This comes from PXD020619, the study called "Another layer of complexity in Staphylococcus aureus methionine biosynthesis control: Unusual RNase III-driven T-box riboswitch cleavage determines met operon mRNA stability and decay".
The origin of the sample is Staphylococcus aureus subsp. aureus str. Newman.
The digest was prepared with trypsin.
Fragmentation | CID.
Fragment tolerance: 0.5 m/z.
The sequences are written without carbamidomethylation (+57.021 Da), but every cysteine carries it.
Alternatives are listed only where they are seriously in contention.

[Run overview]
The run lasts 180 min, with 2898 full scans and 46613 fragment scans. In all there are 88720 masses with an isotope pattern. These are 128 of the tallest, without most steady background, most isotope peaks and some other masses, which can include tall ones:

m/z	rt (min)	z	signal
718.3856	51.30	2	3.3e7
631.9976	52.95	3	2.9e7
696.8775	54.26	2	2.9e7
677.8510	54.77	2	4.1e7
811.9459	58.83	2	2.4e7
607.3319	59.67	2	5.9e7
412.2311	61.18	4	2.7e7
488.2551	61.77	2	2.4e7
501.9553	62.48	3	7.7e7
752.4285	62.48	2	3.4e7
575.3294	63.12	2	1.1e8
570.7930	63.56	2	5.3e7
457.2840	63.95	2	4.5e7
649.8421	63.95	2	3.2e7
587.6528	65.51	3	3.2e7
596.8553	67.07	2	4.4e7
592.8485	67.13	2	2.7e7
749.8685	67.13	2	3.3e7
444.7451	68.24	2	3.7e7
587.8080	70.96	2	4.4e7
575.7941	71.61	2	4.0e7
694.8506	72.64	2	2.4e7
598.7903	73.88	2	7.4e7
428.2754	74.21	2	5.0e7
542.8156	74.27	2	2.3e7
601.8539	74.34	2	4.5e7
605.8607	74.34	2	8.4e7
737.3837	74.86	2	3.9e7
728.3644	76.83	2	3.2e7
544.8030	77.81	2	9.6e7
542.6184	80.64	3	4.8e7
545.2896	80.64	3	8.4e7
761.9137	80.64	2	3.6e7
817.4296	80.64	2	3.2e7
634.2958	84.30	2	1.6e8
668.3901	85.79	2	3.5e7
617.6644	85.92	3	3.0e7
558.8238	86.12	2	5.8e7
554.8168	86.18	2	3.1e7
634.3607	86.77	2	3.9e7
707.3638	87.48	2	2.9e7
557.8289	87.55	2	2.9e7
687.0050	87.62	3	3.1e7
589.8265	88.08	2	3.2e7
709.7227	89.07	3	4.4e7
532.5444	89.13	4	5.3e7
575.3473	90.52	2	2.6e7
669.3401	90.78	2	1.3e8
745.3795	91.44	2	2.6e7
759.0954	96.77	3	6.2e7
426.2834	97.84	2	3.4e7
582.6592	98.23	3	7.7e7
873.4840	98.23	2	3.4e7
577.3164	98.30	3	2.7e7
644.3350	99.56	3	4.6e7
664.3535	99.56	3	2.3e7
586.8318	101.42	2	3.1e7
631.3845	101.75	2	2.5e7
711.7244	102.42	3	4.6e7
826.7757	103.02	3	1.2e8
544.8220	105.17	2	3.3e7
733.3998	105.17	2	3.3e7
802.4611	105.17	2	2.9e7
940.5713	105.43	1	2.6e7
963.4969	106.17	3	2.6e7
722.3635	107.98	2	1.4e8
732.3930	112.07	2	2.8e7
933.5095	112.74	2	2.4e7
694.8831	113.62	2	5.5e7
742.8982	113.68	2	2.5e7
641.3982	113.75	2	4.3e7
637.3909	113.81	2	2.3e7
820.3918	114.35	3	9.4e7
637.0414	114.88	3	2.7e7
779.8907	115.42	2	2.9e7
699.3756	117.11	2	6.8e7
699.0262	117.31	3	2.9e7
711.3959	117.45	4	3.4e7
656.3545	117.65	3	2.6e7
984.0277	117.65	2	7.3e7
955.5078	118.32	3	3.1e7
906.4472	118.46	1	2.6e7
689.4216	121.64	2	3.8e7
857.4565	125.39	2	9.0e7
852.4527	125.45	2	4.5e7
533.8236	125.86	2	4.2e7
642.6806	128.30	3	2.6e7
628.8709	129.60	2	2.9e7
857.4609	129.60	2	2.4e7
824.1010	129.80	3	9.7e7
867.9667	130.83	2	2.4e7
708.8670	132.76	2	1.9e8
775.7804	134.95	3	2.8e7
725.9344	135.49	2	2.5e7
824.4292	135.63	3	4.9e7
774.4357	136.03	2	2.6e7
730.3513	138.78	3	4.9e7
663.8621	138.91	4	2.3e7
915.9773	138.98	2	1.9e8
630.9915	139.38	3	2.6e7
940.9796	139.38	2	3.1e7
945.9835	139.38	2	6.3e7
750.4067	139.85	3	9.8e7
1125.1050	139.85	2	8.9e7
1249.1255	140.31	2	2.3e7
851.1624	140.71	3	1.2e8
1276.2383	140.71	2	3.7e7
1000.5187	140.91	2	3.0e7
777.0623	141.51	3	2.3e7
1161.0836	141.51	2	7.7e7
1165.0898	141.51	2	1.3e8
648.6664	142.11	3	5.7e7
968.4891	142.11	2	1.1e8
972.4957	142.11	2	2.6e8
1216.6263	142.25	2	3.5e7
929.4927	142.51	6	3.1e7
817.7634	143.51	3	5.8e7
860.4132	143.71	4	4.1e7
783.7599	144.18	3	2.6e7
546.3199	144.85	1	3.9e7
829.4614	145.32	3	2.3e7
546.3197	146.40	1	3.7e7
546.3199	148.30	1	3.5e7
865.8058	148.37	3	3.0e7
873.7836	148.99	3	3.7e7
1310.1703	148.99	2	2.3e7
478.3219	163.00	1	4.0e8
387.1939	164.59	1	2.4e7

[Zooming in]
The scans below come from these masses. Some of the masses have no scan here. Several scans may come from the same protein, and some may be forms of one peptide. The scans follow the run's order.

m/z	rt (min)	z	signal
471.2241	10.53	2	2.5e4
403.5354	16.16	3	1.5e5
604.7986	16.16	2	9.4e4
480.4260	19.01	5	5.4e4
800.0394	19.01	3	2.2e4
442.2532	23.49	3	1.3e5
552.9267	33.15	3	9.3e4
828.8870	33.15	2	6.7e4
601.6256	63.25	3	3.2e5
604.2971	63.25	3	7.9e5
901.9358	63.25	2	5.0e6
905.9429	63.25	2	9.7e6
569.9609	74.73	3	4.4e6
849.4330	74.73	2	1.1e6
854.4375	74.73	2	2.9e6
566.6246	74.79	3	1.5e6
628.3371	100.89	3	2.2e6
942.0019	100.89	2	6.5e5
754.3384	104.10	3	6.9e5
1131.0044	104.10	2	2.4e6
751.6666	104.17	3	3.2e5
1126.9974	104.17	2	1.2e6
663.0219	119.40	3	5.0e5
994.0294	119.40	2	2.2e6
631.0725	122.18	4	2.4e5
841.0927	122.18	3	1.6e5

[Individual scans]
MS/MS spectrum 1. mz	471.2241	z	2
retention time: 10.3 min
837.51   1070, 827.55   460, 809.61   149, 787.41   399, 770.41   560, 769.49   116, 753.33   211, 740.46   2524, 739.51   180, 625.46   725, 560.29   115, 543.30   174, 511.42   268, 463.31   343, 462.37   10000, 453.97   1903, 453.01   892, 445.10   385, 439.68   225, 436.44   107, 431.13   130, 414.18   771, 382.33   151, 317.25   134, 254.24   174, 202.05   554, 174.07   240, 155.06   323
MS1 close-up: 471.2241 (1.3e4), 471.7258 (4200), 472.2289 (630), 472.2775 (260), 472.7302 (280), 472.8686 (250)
Peak labels:
155.06,y(1)
254.24,y(2)
382.33,y(3)
511.42,y(4)
625.46,y(5)
740.46,y(6)
827.55,y(7)
202.05,b(2)
560.29,b(5)
787.41,b(7)
414.18,b(4)-17
770.41,b(7)-17
174.07,a(2)
462.37,parent-18^2
Assignment: NSDNEQVK[+8.0142]
Certainty: secure
From: Uncharacterized protein (NWMN_1526, A0A0H3KGW2)

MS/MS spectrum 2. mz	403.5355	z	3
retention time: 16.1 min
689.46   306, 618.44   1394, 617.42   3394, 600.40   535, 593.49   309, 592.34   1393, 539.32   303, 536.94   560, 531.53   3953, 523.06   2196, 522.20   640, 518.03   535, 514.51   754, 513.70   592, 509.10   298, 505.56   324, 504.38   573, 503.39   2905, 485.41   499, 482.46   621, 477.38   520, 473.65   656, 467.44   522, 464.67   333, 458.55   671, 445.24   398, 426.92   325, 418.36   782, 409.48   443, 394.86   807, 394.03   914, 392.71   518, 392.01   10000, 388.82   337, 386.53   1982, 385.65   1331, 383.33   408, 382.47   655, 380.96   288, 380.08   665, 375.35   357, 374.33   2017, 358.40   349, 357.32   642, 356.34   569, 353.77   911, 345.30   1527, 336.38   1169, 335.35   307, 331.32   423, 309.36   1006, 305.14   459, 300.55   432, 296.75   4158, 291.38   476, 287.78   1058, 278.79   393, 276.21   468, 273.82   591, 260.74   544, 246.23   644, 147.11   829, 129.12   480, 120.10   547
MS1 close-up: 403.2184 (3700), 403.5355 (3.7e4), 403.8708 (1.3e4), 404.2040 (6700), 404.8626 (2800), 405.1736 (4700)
Peak labels:
147.11,y(1)
246.23,y(2)
374.33,y(3)
503.39,y(4)
617.42,y(5)
309.36,y(5)^2
531.53,y(9)^2
276.21,b(2)
477.38,b(4)
592.34,b(5)
296.75,b(5)^2
353.77,b(6)^2
356.34,y(3)-18
357.32,y(3)-17
287.78,b(5)-18^2
523.06,b(9)-18^2 or y(9)-17^2
375.35,y(3) 13C
504.38,y(4) 13C
593.49,b(5) 13C
618.44,y(5) 13C
Assignment: FKNSDNEQVK
Certainty: secure
From: Uncharacterized protein (NWMN_1526, A0A0H3KGW2)

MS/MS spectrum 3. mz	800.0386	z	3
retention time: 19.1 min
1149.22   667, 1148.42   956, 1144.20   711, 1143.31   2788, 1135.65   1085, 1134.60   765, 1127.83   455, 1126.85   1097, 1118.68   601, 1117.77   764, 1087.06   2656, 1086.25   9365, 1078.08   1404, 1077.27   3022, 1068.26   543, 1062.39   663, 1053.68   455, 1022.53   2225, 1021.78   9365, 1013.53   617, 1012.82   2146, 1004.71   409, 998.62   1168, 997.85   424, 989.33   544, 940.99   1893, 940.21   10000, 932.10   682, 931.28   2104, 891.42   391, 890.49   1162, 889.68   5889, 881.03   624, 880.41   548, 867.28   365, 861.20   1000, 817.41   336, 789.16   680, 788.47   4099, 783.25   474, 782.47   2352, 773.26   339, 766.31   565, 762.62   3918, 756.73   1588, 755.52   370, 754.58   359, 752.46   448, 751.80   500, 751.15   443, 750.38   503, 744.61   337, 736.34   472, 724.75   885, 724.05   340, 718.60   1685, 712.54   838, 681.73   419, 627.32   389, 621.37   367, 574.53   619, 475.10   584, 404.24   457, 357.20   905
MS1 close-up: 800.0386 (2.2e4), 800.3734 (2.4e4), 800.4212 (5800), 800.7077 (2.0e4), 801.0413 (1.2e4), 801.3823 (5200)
Peak labels:
404.24,y(3)
817.41,y(13)^2
861.20,y(14)^2
889.68,y(15)^2
940.21,y(16)^2
1021.78,y(17)^2
1086.25,y(18)^2
724.75,y(18)^3
1143.31,y(19)^2
357.20,b(3)
621.37,b(5)
754.58,b(13)^2
1126.85,b(19)^2
762.62,y(19)^3 or y(6)
Assignment: INEYTGSNNEEKKENEDKEK
Certainty: secure
From: Uncharacterized protein (NWMN_1526, A0A0H3KGW2)

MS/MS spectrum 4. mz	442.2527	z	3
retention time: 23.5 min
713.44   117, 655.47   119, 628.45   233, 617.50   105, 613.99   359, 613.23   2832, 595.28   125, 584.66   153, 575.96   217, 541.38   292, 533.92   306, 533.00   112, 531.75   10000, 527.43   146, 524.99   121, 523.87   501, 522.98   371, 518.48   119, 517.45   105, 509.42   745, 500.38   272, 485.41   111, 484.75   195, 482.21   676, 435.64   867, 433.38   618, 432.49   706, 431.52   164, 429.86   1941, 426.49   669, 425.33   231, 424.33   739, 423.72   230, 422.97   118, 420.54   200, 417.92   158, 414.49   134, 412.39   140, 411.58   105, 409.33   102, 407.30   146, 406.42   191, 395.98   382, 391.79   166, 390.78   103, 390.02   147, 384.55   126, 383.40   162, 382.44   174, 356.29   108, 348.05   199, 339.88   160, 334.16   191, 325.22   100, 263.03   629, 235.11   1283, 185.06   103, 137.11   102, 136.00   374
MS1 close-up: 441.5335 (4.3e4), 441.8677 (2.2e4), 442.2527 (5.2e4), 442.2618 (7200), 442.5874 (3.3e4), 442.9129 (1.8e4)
Peak labels:
482.21,y(8)^2
531.75,y(9)^2
613.23,y(10)^2
263.03,b(2)
235.11,a(2)
136.00,imm. Y
Assignment: VYVNK[+8.0142]VEQTTK[+8.0142]
Certainty: secure
From: Transcription termination/antitermination protein NusA (nusA, A0A0H3K8E2)

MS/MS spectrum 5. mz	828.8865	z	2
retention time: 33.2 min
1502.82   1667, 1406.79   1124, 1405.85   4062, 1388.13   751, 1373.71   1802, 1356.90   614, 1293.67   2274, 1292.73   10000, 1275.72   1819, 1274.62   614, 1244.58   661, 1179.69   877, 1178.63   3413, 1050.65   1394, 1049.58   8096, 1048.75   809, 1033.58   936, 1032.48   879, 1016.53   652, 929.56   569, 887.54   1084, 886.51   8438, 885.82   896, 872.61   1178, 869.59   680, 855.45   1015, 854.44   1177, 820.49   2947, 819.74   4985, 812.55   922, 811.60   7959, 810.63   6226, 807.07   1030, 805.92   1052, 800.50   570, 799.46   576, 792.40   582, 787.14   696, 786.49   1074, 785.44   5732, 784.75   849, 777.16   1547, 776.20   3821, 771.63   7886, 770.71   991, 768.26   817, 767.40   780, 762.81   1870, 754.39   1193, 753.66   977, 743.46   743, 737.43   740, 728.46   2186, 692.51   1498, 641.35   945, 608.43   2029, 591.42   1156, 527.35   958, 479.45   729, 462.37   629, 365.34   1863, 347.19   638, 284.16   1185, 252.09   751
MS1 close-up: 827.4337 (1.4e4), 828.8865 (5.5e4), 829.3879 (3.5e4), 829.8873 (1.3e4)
Peak labels:
284.16,y(2)
527.35,y(4)
641.35,y(5)
728.46,y(6)
785.44,y(7)
886.51,y(8)
1049.58,y(9)
1178.63,y(10)
1292.73,y(11)
1405.85,y(12)
365.34,b(3)
479.45,b(4)
608.43,b(5)
872.61,b(7)
929.56,b(8)
1016.53,b(9)
1244.58,b(11)
1373.71,b(12)
1502.82,b(13)
767.40,y(7)-18
869.59,y(8)-17
1032.48,y(9)-17
1274.62,y(11)-18
1275.72,y(11)-17
347.19,b(3)-18
462.37,b(4)-17
591.42,b(5)-17
754.39,b(6)-17
854.44,b(7)-18
743.46,a(6)
771.63,y(13)^2 or b(6)
819.74,parent-18^2
786.49,y(7) 13C
887.54,y(8) 13C
1050.65,y(9) 13C
1179.69,y(10) 13C
1293.67,y(11) 13C
1406.79,y(12) 13C
Assignment: DK[+8.0142]INEYTGSNNEEK[+8.0142]
Certainty: secure
From: Uncharacterized protein (NWMN_1526, A0A0H3KGW2)

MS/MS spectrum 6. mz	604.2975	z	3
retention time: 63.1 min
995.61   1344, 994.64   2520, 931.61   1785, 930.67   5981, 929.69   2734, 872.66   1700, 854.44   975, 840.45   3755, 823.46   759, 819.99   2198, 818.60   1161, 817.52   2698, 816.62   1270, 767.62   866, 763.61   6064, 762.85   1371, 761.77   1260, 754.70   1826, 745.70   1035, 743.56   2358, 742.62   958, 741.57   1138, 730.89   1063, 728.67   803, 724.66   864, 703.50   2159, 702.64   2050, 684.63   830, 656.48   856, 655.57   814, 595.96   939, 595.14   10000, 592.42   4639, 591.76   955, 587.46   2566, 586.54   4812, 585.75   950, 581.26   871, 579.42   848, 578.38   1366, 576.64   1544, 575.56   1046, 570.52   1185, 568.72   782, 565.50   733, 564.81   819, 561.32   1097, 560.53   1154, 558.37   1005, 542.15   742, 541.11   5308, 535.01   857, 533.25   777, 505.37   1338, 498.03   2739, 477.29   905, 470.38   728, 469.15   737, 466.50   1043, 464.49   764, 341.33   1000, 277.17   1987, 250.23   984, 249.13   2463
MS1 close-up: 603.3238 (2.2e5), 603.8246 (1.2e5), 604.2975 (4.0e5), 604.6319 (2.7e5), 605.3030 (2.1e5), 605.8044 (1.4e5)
Peak labels:
541.11,y(5)
656.48,y(6)
743.56,y(7)
872.66,y(8)
763.61,y(14)^2
741.57,b(7)
840.45,b(8)
535.01,b(10)^2
578.38,b(11)^2
684.63,b(13)^2
823.46,b(8)-17
819.99,y(15)^2 or b(16)-18^2
542.15,y(5) 13C
Assignment: ATLPNEDVVESDPSTTK[+8.0142]
Certainty: secure
From: Small ribosomal subunit protein bS1 (rpsA, Q99U14)

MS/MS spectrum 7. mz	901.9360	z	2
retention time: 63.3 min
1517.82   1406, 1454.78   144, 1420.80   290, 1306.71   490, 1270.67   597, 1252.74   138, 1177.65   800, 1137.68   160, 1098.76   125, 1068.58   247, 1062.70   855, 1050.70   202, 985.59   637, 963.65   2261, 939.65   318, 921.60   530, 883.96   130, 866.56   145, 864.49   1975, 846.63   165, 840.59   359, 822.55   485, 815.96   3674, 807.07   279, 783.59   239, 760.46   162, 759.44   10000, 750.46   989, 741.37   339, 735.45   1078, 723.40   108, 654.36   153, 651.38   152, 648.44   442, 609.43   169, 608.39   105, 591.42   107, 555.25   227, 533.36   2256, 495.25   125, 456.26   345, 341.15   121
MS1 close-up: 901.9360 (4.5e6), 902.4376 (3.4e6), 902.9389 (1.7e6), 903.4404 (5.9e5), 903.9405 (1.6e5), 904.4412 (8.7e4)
Relative to scan 6, this peptide measures about 8.01 Da lighter. The peaks in common include scan 6's b(7) and b(8). Shifted by that mass, divided by the ion's charge: that scan's y(5) to 533.36, y(6) to 648.44, y(7) to 735.45, y(8) to 864.49, y(14)^2 to 759.44.
Peak labels:
533.36,y(5)
648.44,y(6)
735.45,y(7)
864.49,y(8)
963.65,y(9)
1062.70,y(10)
1177.65,y(11)
1306.71,y(12)
1420.80,y(13)
1517.82,y(14)
759.44,y(14)^2
815.96,y(15)^2
741.37,b(7)
840.59,b(8)
939.65,b(9)
1068.58,b(10)
1270.67,b(12)
1454.78,b(14)
750.46,y(14)-18^2
807.07,y(15)-18^2
608.39,b(6)-18
609.43,b(6)-17
723.40,b(7)-18
822.55,b(8)-18
921.60,b(9)-18
1050.70,b(10)-18
1137.68,b(11)-18
Assignment: ATLPNEDVVESDPSTTK
Certainty: secure
From: Small ribosomal subunit protein bS1 (rpsA, Q99U14)

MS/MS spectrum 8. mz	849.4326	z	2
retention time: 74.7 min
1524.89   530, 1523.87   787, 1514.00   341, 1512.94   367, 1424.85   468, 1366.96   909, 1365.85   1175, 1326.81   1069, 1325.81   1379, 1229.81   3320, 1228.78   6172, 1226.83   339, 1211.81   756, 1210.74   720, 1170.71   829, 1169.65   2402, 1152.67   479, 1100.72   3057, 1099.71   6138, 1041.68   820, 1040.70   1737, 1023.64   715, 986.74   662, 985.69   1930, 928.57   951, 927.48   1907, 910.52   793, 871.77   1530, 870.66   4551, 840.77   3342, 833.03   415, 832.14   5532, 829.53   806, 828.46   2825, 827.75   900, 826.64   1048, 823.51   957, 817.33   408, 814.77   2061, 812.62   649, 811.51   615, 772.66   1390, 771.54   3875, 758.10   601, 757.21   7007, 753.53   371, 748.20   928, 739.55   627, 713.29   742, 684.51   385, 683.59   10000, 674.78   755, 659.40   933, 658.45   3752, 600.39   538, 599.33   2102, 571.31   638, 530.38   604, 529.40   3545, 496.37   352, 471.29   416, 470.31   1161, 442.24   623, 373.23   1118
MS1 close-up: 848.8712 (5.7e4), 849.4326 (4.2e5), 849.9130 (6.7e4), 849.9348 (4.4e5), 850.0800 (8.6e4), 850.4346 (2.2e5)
Peak labels:
373.23,y(3)
529.40,y(5)
658.45,y(6)
771.54,y(7)
870.66,y(8)
985.69,y(9)
1099.71,y(10)
1228.78,y(11)
1365.85,y(12)
683.59,y(12)^2
1512.94,y(13)
757.21,y(13)^2
470.31,b(4)
599.33,b(5)
828.46,b(7)
927.48,b(8)
1040.70,b(9)
1169.65,b(10)
1226.83,b(11)
1325.81,b(12)
1424.85,b(13)
1523.87,b(14)
753.53,y(7)-18
1210.74,y(11)-18
1211.81,y(11)-17
748.20,y(13)-18^2
811.51,b(7)-17
910.52,b(8)-17
1023.64,b(9)-17
1152.67,b(10)-17
442.24,a(4)
571.31,a(5)
840.77,parent-18^2
471.29,b(4) 13C
530.38,y(5) 13C
600.39,b(5) 13C
659.40,y(6) 13C
772.66,y(7) 13C
829.53,b(7) 13C
871.77,y(8) 13C
928.57,b(8) 13C
986.74,y(9) 13C
1041.68,b(9) 13C
1100.72,y(10) 13C
1170.71,b(10) 13C
1229.81,y(11) 13C
1326.81,b(12) 13C
1366.96,y(12) 13C
1514.00,y(13) 13C
1524.89,b(14) 13C
Assignment: GQFHENDVIEGVVVR
Certainty: secure
From: Small ribosomal subunit protein bS1 (rpsA, Q99U14)

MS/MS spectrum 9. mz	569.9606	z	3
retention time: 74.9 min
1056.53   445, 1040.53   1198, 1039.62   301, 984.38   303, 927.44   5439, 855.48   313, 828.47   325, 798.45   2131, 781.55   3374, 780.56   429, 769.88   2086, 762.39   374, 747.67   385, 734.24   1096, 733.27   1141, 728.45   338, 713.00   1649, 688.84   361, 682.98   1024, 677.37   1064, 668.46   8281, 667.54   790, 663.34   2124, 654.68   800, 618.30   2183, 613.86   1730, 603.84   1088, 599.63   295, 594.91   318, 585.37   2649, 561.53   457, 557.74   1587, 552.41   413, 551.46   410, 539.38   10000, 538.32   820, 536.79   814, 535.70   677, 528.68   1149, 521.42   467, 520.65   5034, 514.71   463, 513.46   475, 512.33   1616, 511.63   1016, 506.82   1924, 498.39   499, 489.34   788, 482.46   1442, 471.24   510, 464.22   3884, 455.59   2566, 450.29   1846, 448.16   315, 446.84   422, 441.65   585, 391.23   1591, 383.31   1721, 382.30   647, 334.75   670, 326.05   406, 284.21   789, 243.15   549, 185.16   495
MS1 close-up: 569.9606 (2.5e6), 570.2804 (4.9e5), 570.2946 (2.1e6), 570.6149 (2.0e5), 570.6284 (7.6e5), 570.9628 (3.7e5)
Against scan 8, this peptide measures about 10.01 Da heavier. Shared peaks include that scan's b(7), b(8) and b(9). Shifted by that mass: scan 8's y(3) to 383.31, y(5) to 539.38, y(6) to 668.46, y(7) to 781.55.
Peak labels:
185.16,y(1)
284.21,y(2)
383.31,y(3)
482.46,y(4)
539.38,y(5)
668.46,y(6)
334.75,y(6)^2
781.55,y(7)
391.23,y(7)^2
498.39,y(9)^2
828.47,b(7)
927.44,b(8)
464.22,b(8)^2
1040.53,b(9)
520.65,b(9)^2
585.37,b(10)^2
613.86,b(11)^2
663.34,b(12)^2
713.00,b(13)^2
382.30,y(7)-18^2
489.34,y(9)-18^2
Assignment: GQFHENDVIEGVVVR[+10.0083]
Certainty: secure
From: Small ribosomal subunit protein bS1 (rpsA, Q99U14)

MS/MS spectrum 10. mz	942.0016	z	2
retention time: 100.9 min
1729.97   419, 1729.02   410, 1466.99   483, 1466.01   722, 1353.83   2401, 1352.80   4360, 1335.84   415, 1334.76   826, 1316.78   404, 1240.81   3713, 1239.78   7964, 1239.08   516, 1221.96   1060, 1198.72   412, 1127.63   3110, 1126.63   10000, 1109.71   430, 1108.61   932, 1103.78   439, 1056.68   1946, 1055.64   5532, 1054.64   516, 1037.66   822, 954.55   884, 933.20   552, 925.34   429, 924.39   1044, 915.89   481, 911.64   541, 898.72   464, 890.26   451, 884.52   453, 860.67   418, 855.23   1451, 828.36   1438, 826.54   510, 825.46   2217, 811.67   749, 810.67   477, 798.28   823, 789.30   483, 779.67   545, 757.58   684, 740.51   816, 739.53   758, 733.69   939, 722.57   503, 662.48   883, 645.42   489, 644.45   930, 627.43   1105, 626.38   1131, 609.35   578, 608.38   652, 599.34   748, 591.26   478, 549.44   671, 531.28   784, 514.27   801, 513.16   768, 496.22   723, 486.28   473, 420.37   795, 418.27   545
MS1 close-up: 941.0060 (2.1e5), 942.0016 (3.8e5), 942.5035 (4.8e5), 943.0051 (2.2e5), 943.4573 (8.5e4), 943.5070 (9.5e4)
Peak labels:
420.37,y(3)
549.44,y(4)
662.48,y(5)
825.46,y(6)
954.55,y(7)
1055.64,y(8)
1126.63,y(9)
1239.78,y(10)
1352.80,y(11)
1466.01,y(12)
733.69,y(12)^2
798.28,y(13)^2
855.23,y(14)^2
898.72,y(15)^2
418.27,b(4)
531.28,b(5)
757.58,b(7)
1334.76,b(12)
1729.02,b(15)
1037.66,y(8)-18
1108.61,y(9)-18
513.16,b(5)-18
514.27,b(5)-17
626.38,b(6)-18
739.53,b(7)-18
740.51,b(7)-17
911.64,b(9)-18
1316.78,b(12)-18
644.45,b(6) or y(5)-18
933.20,parent-18^2
826.54,y(6) 13C
1056.68,y(8) 13C
1127.63,y(9) 13C
1240.81,y(10) 13C
1353.83,y(11) 13C
1466.99,y(12) 13C
1729.97,b(15) 13C
Assignment: SSNELLLATEYLEK[+8.0142]EK[+8.0142]
Certainty: secure
From: Transcription termination/antitermination protein NusA (nusA, A0A0H3K8E2)

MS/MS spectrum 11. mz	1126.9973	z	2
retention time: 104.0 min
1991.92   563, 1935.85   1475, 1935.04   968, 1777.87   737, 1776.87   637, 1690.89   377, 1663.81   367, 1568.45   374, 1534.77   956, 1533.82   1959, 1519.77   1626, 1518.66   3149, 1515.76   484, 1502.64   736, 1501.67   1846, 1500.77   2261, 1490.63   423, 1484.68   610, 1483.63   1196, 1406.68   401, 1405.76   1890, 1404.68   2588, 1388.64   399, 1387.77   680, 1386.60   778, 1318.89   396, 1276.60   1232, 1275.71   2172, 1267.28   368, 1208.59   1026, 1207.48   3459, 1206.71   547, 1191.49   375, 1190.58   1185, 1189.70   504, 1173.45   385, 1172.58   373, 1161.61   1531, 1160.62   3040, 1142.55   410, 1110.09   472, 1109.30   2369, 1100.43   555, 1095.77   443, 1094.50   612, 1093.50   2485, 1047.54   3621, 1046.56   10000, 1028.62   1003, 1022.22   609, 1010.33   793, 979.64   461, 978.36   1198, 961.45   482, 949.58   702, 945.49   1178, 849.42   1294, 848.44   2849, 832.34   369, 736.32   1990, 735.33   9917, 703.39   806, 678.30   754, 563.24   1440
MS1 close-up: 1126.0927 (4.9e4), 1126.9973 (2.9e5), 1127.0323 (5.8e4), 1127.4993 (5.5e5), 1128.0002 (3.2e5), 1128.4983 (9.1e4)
Peak labels:
563.24,y(5)
678.30,y(6)
735.33,y(7)
848.44,y(8)
949.58,y(9)
1046.56,y(10)
1160.62,y(11)
1275.71,y(12)
1404.68,y(13)
1533.82,y(14)
1776.87,y(16)
849.42,b(7)
978.36,b(8)
1093.50,b(9)
1207.48,b(10)
1518.66,b(13)
1690.89,b(15)
1935.04,b(17)
1991.92,b(18)
1028.62,y(10)-18
1142.55,y(11)-18
1386.60,y(13)-18
1515.76,y(14)-18
703.39,b(6)-17
832.34,b(7)-17
961.45,b(8)-17
1190.58,b(10)-17
1500.77,b(13)-18
1490.63,a(13)
736.32,y(7) 13C
1047.54,y(10) 13C
1094.50,b(9) 13C
1161.61,y(11) 13C
1191.49,b(10)-17 13C
1208.59,b(10) 13C
1276.60,y(12) 13C
1387.77,y(13)-18 13C
1405.76,y(13) 13C
1519.77,b(13) 13C
1534.77,y(14) 13C
1777.87,y(16) 13C
Assignment: AYLENEEEDNPTIGDMIGDK
Certainty: secure
From: Small ribosomal subunit protein bS1 (rpsA, Q99U14)

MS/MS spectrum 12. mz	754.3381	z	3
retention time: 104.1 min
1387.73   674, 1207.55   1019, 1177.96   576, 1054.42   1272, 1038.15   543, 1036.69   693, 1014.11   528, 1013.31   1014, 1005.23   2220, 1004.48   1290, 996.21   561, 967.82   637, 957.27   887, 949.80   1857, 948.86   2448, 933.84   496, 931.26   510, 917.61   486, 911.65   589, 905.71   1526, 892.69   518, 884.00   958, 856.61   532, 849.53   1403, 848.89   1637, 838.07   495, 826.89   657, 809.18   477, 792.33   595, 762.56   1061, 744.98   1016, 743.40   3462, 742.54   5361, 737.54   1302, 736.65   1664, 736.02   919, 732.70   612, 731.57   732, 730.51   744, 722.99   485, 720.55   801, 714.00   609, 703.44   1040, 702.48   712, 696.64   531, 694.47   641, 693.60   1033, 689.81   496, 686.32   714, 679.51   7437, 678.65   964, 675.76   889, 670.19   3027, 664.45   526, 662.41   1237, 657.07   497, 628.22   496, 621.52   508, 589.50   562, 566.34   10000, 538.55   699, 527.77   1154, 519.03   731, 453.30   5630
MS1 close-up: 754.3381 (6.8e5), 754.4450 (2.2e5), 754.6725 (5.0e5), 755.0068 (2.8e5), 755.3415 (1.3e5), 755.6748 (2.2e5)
Against scan 11, the neutral mass is about 8.01 Da heavier. Recurring here: that scan's b(7) and b(10). Moved by the same mass: scan 11's y(6) to 686.32, y(8) to 856.61.
Peak labels:
686.32,y(6)
856.61,y(8)
527.77,y(10)^2
720.55,b(6)
849.53,b(7)
1207.55,b(10)
911.65,b(16)^2
762.56,y(14)-18^2
884.00,y(16)-18^2
1005.23,y(18)-18^2
703.44,b(12)^2 or b(6)-17
957.27,y(17)^2 or y(9)
1054.42,y(10) or b(19)^2
Assignment: AYLENEEEDNPTIGDMIGDK[+8.0142]
Certainty: probable
From: Small ribosomal subunit protein bS1 (rpsA, Q99U14)

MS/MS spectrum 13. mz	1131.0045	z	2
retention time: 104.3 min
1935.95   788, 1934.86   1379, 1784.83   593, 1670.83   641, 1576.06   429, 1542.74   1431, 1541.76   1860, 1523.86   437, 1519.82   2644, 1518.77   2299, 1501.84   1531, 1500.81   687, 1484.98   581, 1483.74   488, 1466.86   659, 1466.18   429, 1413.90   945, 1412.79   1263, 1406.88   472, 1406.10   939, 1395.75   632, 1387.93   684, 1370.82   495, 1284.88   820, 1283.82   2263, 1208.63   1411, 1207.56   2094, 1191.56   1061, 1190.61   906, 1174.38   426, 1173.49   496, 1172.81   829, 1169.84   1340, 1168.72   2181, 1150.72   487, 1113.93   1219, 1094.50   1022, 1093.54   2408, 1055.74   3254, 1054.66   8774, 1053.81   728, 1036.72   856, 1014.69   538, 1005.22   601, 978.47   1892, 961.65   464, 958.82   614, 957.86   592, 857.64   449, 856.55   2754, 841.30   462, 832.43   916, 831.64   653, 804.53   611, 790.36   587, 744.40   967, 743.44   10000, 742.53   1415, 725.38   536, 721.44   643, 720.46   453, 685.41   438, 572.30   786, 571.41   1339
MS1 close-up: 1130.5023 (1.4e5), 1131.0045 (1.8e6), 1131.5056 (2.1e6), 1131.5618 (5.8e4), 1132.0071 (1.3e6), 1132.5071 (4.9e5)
Same neutral mass as scan 12, in a different charge state and at about the same time. Shared peaks include scan 12's b(6), b(10) and y(8).
Peak labels:
571.41,y(5)
743.44,y(7)
856.55,y(8)
1054.66,y(10)
1168.72,y(11)
1283.82,y(12)
1412.79,y(13)
1541.76,y(14)
1670.83,y(15)
1784.83,y(16)
720.46,b(6)
978.47,b(8)
1093.54,b(9)
1207.56,b(10)
1518.77,b(13)
1934.86,b(17)
725.38,y(7)-18
1036.72,y(10)-18
1150.72,y(11)-18
1395.75,y(13)-17
1523.86,y(14)-18
1005.22,y(18)-18^2
832.43,b(7)-17
1190.61,b(10)-17
1500.81,b(13)-18
744.40,y(7) 13C
857.64,y(8) 13C
1055.74,y(10) 13C
1094.50,b(9) 13C
1169.84,y(11) 13C
1208.63,b(10) 13C
1284.88,y(12) 13C
1413.90,y(13) 13C
1519.82,b(13) 13C
1542.74,y(14) 13C
1935.95,b(17) 13C
Assignment: AYLENEEEDNPTIGDMIGDK[+8.0142]
Certainty: secure
From: Small ribosomal subunit protein bS1 (rpsA, Q99U14)

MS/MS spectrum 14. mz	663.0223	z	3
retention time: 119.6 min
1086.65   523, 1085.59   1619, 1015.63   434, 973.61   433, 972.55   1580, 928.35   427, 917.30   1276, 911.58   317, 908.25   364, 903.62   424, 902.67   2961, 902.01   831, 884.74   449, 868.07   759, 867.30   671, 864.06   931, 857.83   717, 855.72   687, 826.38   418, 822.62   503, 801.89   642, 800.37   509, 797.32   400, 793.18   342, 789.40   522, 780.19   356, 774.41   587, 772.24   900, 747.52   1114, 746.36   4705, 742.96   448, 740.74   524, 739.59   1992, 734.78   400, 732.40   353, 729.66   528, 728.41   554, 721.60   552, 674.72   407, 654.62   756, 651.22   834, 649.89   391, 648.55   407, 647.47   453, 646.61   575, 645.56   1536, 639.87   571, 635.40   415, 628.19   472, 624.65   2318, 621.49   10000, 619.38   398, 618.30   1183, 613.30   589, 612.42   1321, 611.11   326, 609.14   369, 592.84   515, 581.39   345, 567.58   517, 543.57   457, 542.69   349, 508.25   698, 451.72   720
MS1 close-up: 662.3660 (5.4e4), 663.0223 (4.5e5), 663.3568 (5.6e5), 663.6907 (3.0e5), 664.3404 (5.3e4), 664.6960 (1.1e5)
Peak labels:
567.58,y(5)
624.65,y(6)
739.59,y(7)
902.67,y(8)
1015.63,y(9)
621.49,y(11)^2
864.06,y(15)^2
746.36,b(6)
972.55,b(8)
1085.59,b(9)
917.30,b(16)^2
612.42,y(11)-18^2
740.74,y(7) 13C
747.52,b(6) 13C
903.62,y(8) 13C
973.61,b(8) 13C
1086.65,b(9) 13C
Assignment: LFEQEVPEIYDGTVIVK[+8.0142]
Certainty: secure
From: Transcription termination/antitermination protein NusA (nusA, A0A0H3K8E2)

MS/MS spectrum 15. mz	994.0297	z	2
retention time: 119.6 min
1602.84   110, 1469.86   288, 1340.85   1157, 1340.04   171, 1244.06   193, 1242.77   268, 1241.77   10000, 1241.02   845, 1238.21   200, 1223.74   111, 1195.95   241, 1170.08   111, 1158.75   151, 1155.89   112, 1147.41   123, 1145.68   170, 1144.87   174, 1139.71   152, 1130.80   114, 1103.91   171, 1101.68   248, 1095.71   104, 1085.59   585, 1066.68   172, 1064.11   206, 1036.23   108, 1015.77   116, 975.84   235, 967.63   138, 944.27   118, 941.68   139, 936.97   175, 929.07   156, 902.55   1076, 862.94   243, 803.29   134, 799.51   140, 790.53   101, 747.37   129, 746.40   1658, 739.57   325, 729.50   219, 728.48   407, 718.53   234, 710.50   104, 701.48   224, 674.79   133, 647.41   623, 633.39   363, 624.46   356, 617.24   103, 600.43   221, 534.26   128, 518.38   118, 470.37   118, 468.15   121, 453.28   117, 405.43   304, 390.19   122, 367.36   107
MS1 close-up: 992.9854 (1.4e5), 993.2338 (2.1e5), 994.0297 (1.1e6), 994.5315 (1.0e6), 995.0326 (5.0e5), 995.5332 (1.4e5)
Same neutral mass as scan 14, at another charge and at about the same time. Recurring here: scan 14's b(6), b(9), y(6), y(7) and y(8).
Peak labels:
367.36,y(3)
624.46,y(6)
739.57,y(7)
902.55,y(8)
1241.77,y(11)
1340.85,y(12)
1469.86,y(13)
647.41,b(5)
746.40,b(6)
1085.59,b(9)
728.48,b(6)-18
718.53,a(6)
747.37,b(6) 13C
1242.77,y(11) 13C
Assignment: LFEQEVPEIYDGTVIVK[+8.0142]
Certainty: secure
From: Transcription termination/antitermination protein NusA (nusA, A0A0H3K8E2)

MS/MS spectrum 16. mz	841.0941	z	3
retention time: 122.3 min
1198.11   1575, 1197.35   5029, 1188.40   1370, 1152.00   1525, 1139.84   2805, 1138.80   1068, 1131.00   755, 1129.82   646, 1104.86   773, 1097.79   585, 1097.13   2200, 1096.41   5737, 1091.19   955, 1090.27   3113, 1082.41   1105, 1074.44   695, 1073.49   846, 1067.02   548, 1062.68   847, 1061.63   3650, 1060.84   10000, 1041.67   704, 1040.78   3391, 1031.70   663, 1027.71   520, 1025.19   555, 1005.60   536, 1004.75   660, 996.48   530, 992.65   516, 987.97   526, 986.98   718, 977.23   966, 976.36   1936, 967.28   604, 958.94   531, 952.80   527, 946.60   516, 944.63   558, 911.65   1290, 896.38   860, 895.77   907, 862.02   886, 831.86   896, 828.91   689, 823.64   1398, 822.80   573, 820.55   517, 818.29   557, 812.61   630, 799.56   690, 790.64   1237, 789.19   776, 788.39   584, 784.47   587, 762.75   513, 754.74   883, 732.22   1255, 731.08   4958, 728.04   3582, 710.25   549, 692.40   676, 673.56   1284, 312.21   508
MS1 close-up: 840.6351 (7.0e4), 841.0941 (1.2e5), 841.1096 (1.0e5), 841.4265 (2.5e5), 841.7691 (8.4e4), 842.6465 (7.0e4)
Peak labels:
673.56,y(12)^2
731.08,y(13)^2
788.39,y(14)^2
862.02,y(15)^2
911.65,y(16)^2
976.36,y(17)^2
1040.78,y(18)^2
1090.27,y(19)^2
1139.84,y(20)^2
1197.35,y(21)^2
799.56,b(7)
946.60,b(8)
895.77,b(15)^2
1082.41,b(19)^2
1138.80,b(20)^2
1073.49,b(19)-17^2 or b(19)-18^2
1188.40,b(21)^2 or y(21)-18^2
Assignment: KDVVEEVFDDRDEVDLSTALVK
Certainty: secure
From: Transcription termination/antitermination protein NusA (nusA, A0A0H3K8E2)

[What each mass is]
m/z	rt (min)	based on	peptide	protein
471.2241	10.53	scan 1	NSDNEQVK[+8.0142]	Uncharacterized protein (A0A0H3KGW2)
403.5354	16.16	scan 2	FKNSDNEQVK	Uncharacterized protein (A0A0H3KGW2)
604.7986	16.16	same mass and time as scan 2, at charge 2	FKNSDNEQVK	Uncharacterized protein (A0A0H3KGW2)
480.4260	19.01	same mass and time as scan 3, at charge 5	INEYTGSNNEEKKENEDKEK	Uncharacterized protein (A0A0H3KGW2)
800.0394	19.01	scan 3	INEYTGSNNEEKKENEDKEK	Uncharacterized protein (A0A0H3KGW2)
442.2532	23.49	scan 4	VYVNK[+8.0142]VEQTTK[+8.0142]	nusA
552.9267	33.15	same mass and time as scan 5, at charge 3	DK[+8.0142]INEYTGSNNEEK[+8.0142]	Uncharacterized protein (A0A0H3KGW2)
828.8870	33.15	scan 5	DK[+8.0142]INEYTGSNNEEK[+8.0142]	Uncharacterized protein (A0A0H3KGW2)
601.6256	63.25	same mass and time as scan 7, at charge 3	ATLPNEDVVESDPSTTK	rpsA
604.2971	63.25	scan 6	ATLPNEDVVESDPSTTK[+8.0142]	rpsA
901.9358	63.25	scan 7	ATLPNEDVVESDPSTTK	rpsA
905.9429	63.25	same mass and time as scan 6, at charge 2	ATLPNEDVVESDPSTTK[+8.0142]	rpsA
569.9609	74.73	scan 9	GQFHENDVIEGVVVR[+10.0083]	rpsA
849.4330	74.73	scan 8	GQFHENDVIEGVVVR	rpsA
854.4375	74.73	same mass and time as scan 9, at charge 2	GQFHENDVIEGVVVR[+10.0083]	rpsA
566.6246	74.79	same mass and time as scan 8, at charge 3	GQFHENDVIEGVVVR	rpsA
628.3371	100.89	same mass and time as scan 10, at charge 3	SSNELLLATEYLEK[+8.0142]EK[+8.0142]	nusA
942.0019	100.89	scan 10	SSNELLLATEYLEK[+8.0142]EK[+8.0142]	nusA
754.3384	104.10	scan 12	AYLENEEEDNPTIGDMIGDK[+8.0142]	rpsA
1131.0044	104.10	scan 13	AYLENEEEDNPTIGDMIGDK[+8.0142]	rpsA
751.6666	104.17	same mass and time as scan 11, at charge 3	AYLENEEEDNPTIGDMIGDK	rpsA
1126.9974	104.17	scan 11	AYLENEEEDNPTIGDMIGDK	rpsA
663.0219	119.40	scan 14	LFEQEVPEIYDGTVIVK[+8.0142]	nusA
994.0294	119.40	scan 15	LFEQEVPEIYDGTVIVK[+8.0142]	nusA
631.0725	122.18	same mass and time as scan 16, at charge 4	KDVVEEVFDDRDEVDLSTALVK	nusA
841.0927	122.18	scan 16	KDVVEEVFDDRDEVDLSTALVK	nusA

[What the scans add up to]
- Scans 1, 2, 3 and 5: 4 peptides of Uncharacterized protein (NWMN_1526, A0A0H3KGW2). These scans cover residues 14-23 and 27-48 of its 48 residues.
- Scans 4, 10, 14, 15 and 16: 4 peptides of Transcription termination/antitermination protein NusA (nusA, A0A0H3K8E2). These scans cover residues 2-17, 63-84, 181-191 and 208-224 of its 391 residues.
- Scans 6, 7, 8, 9, 11, 12 and 13: 3 peptides of Small ribosomal subunit protein bS1 (rpsA, Q99U14). These scans cover residues 274-288 and 349-385 of its 391 residues.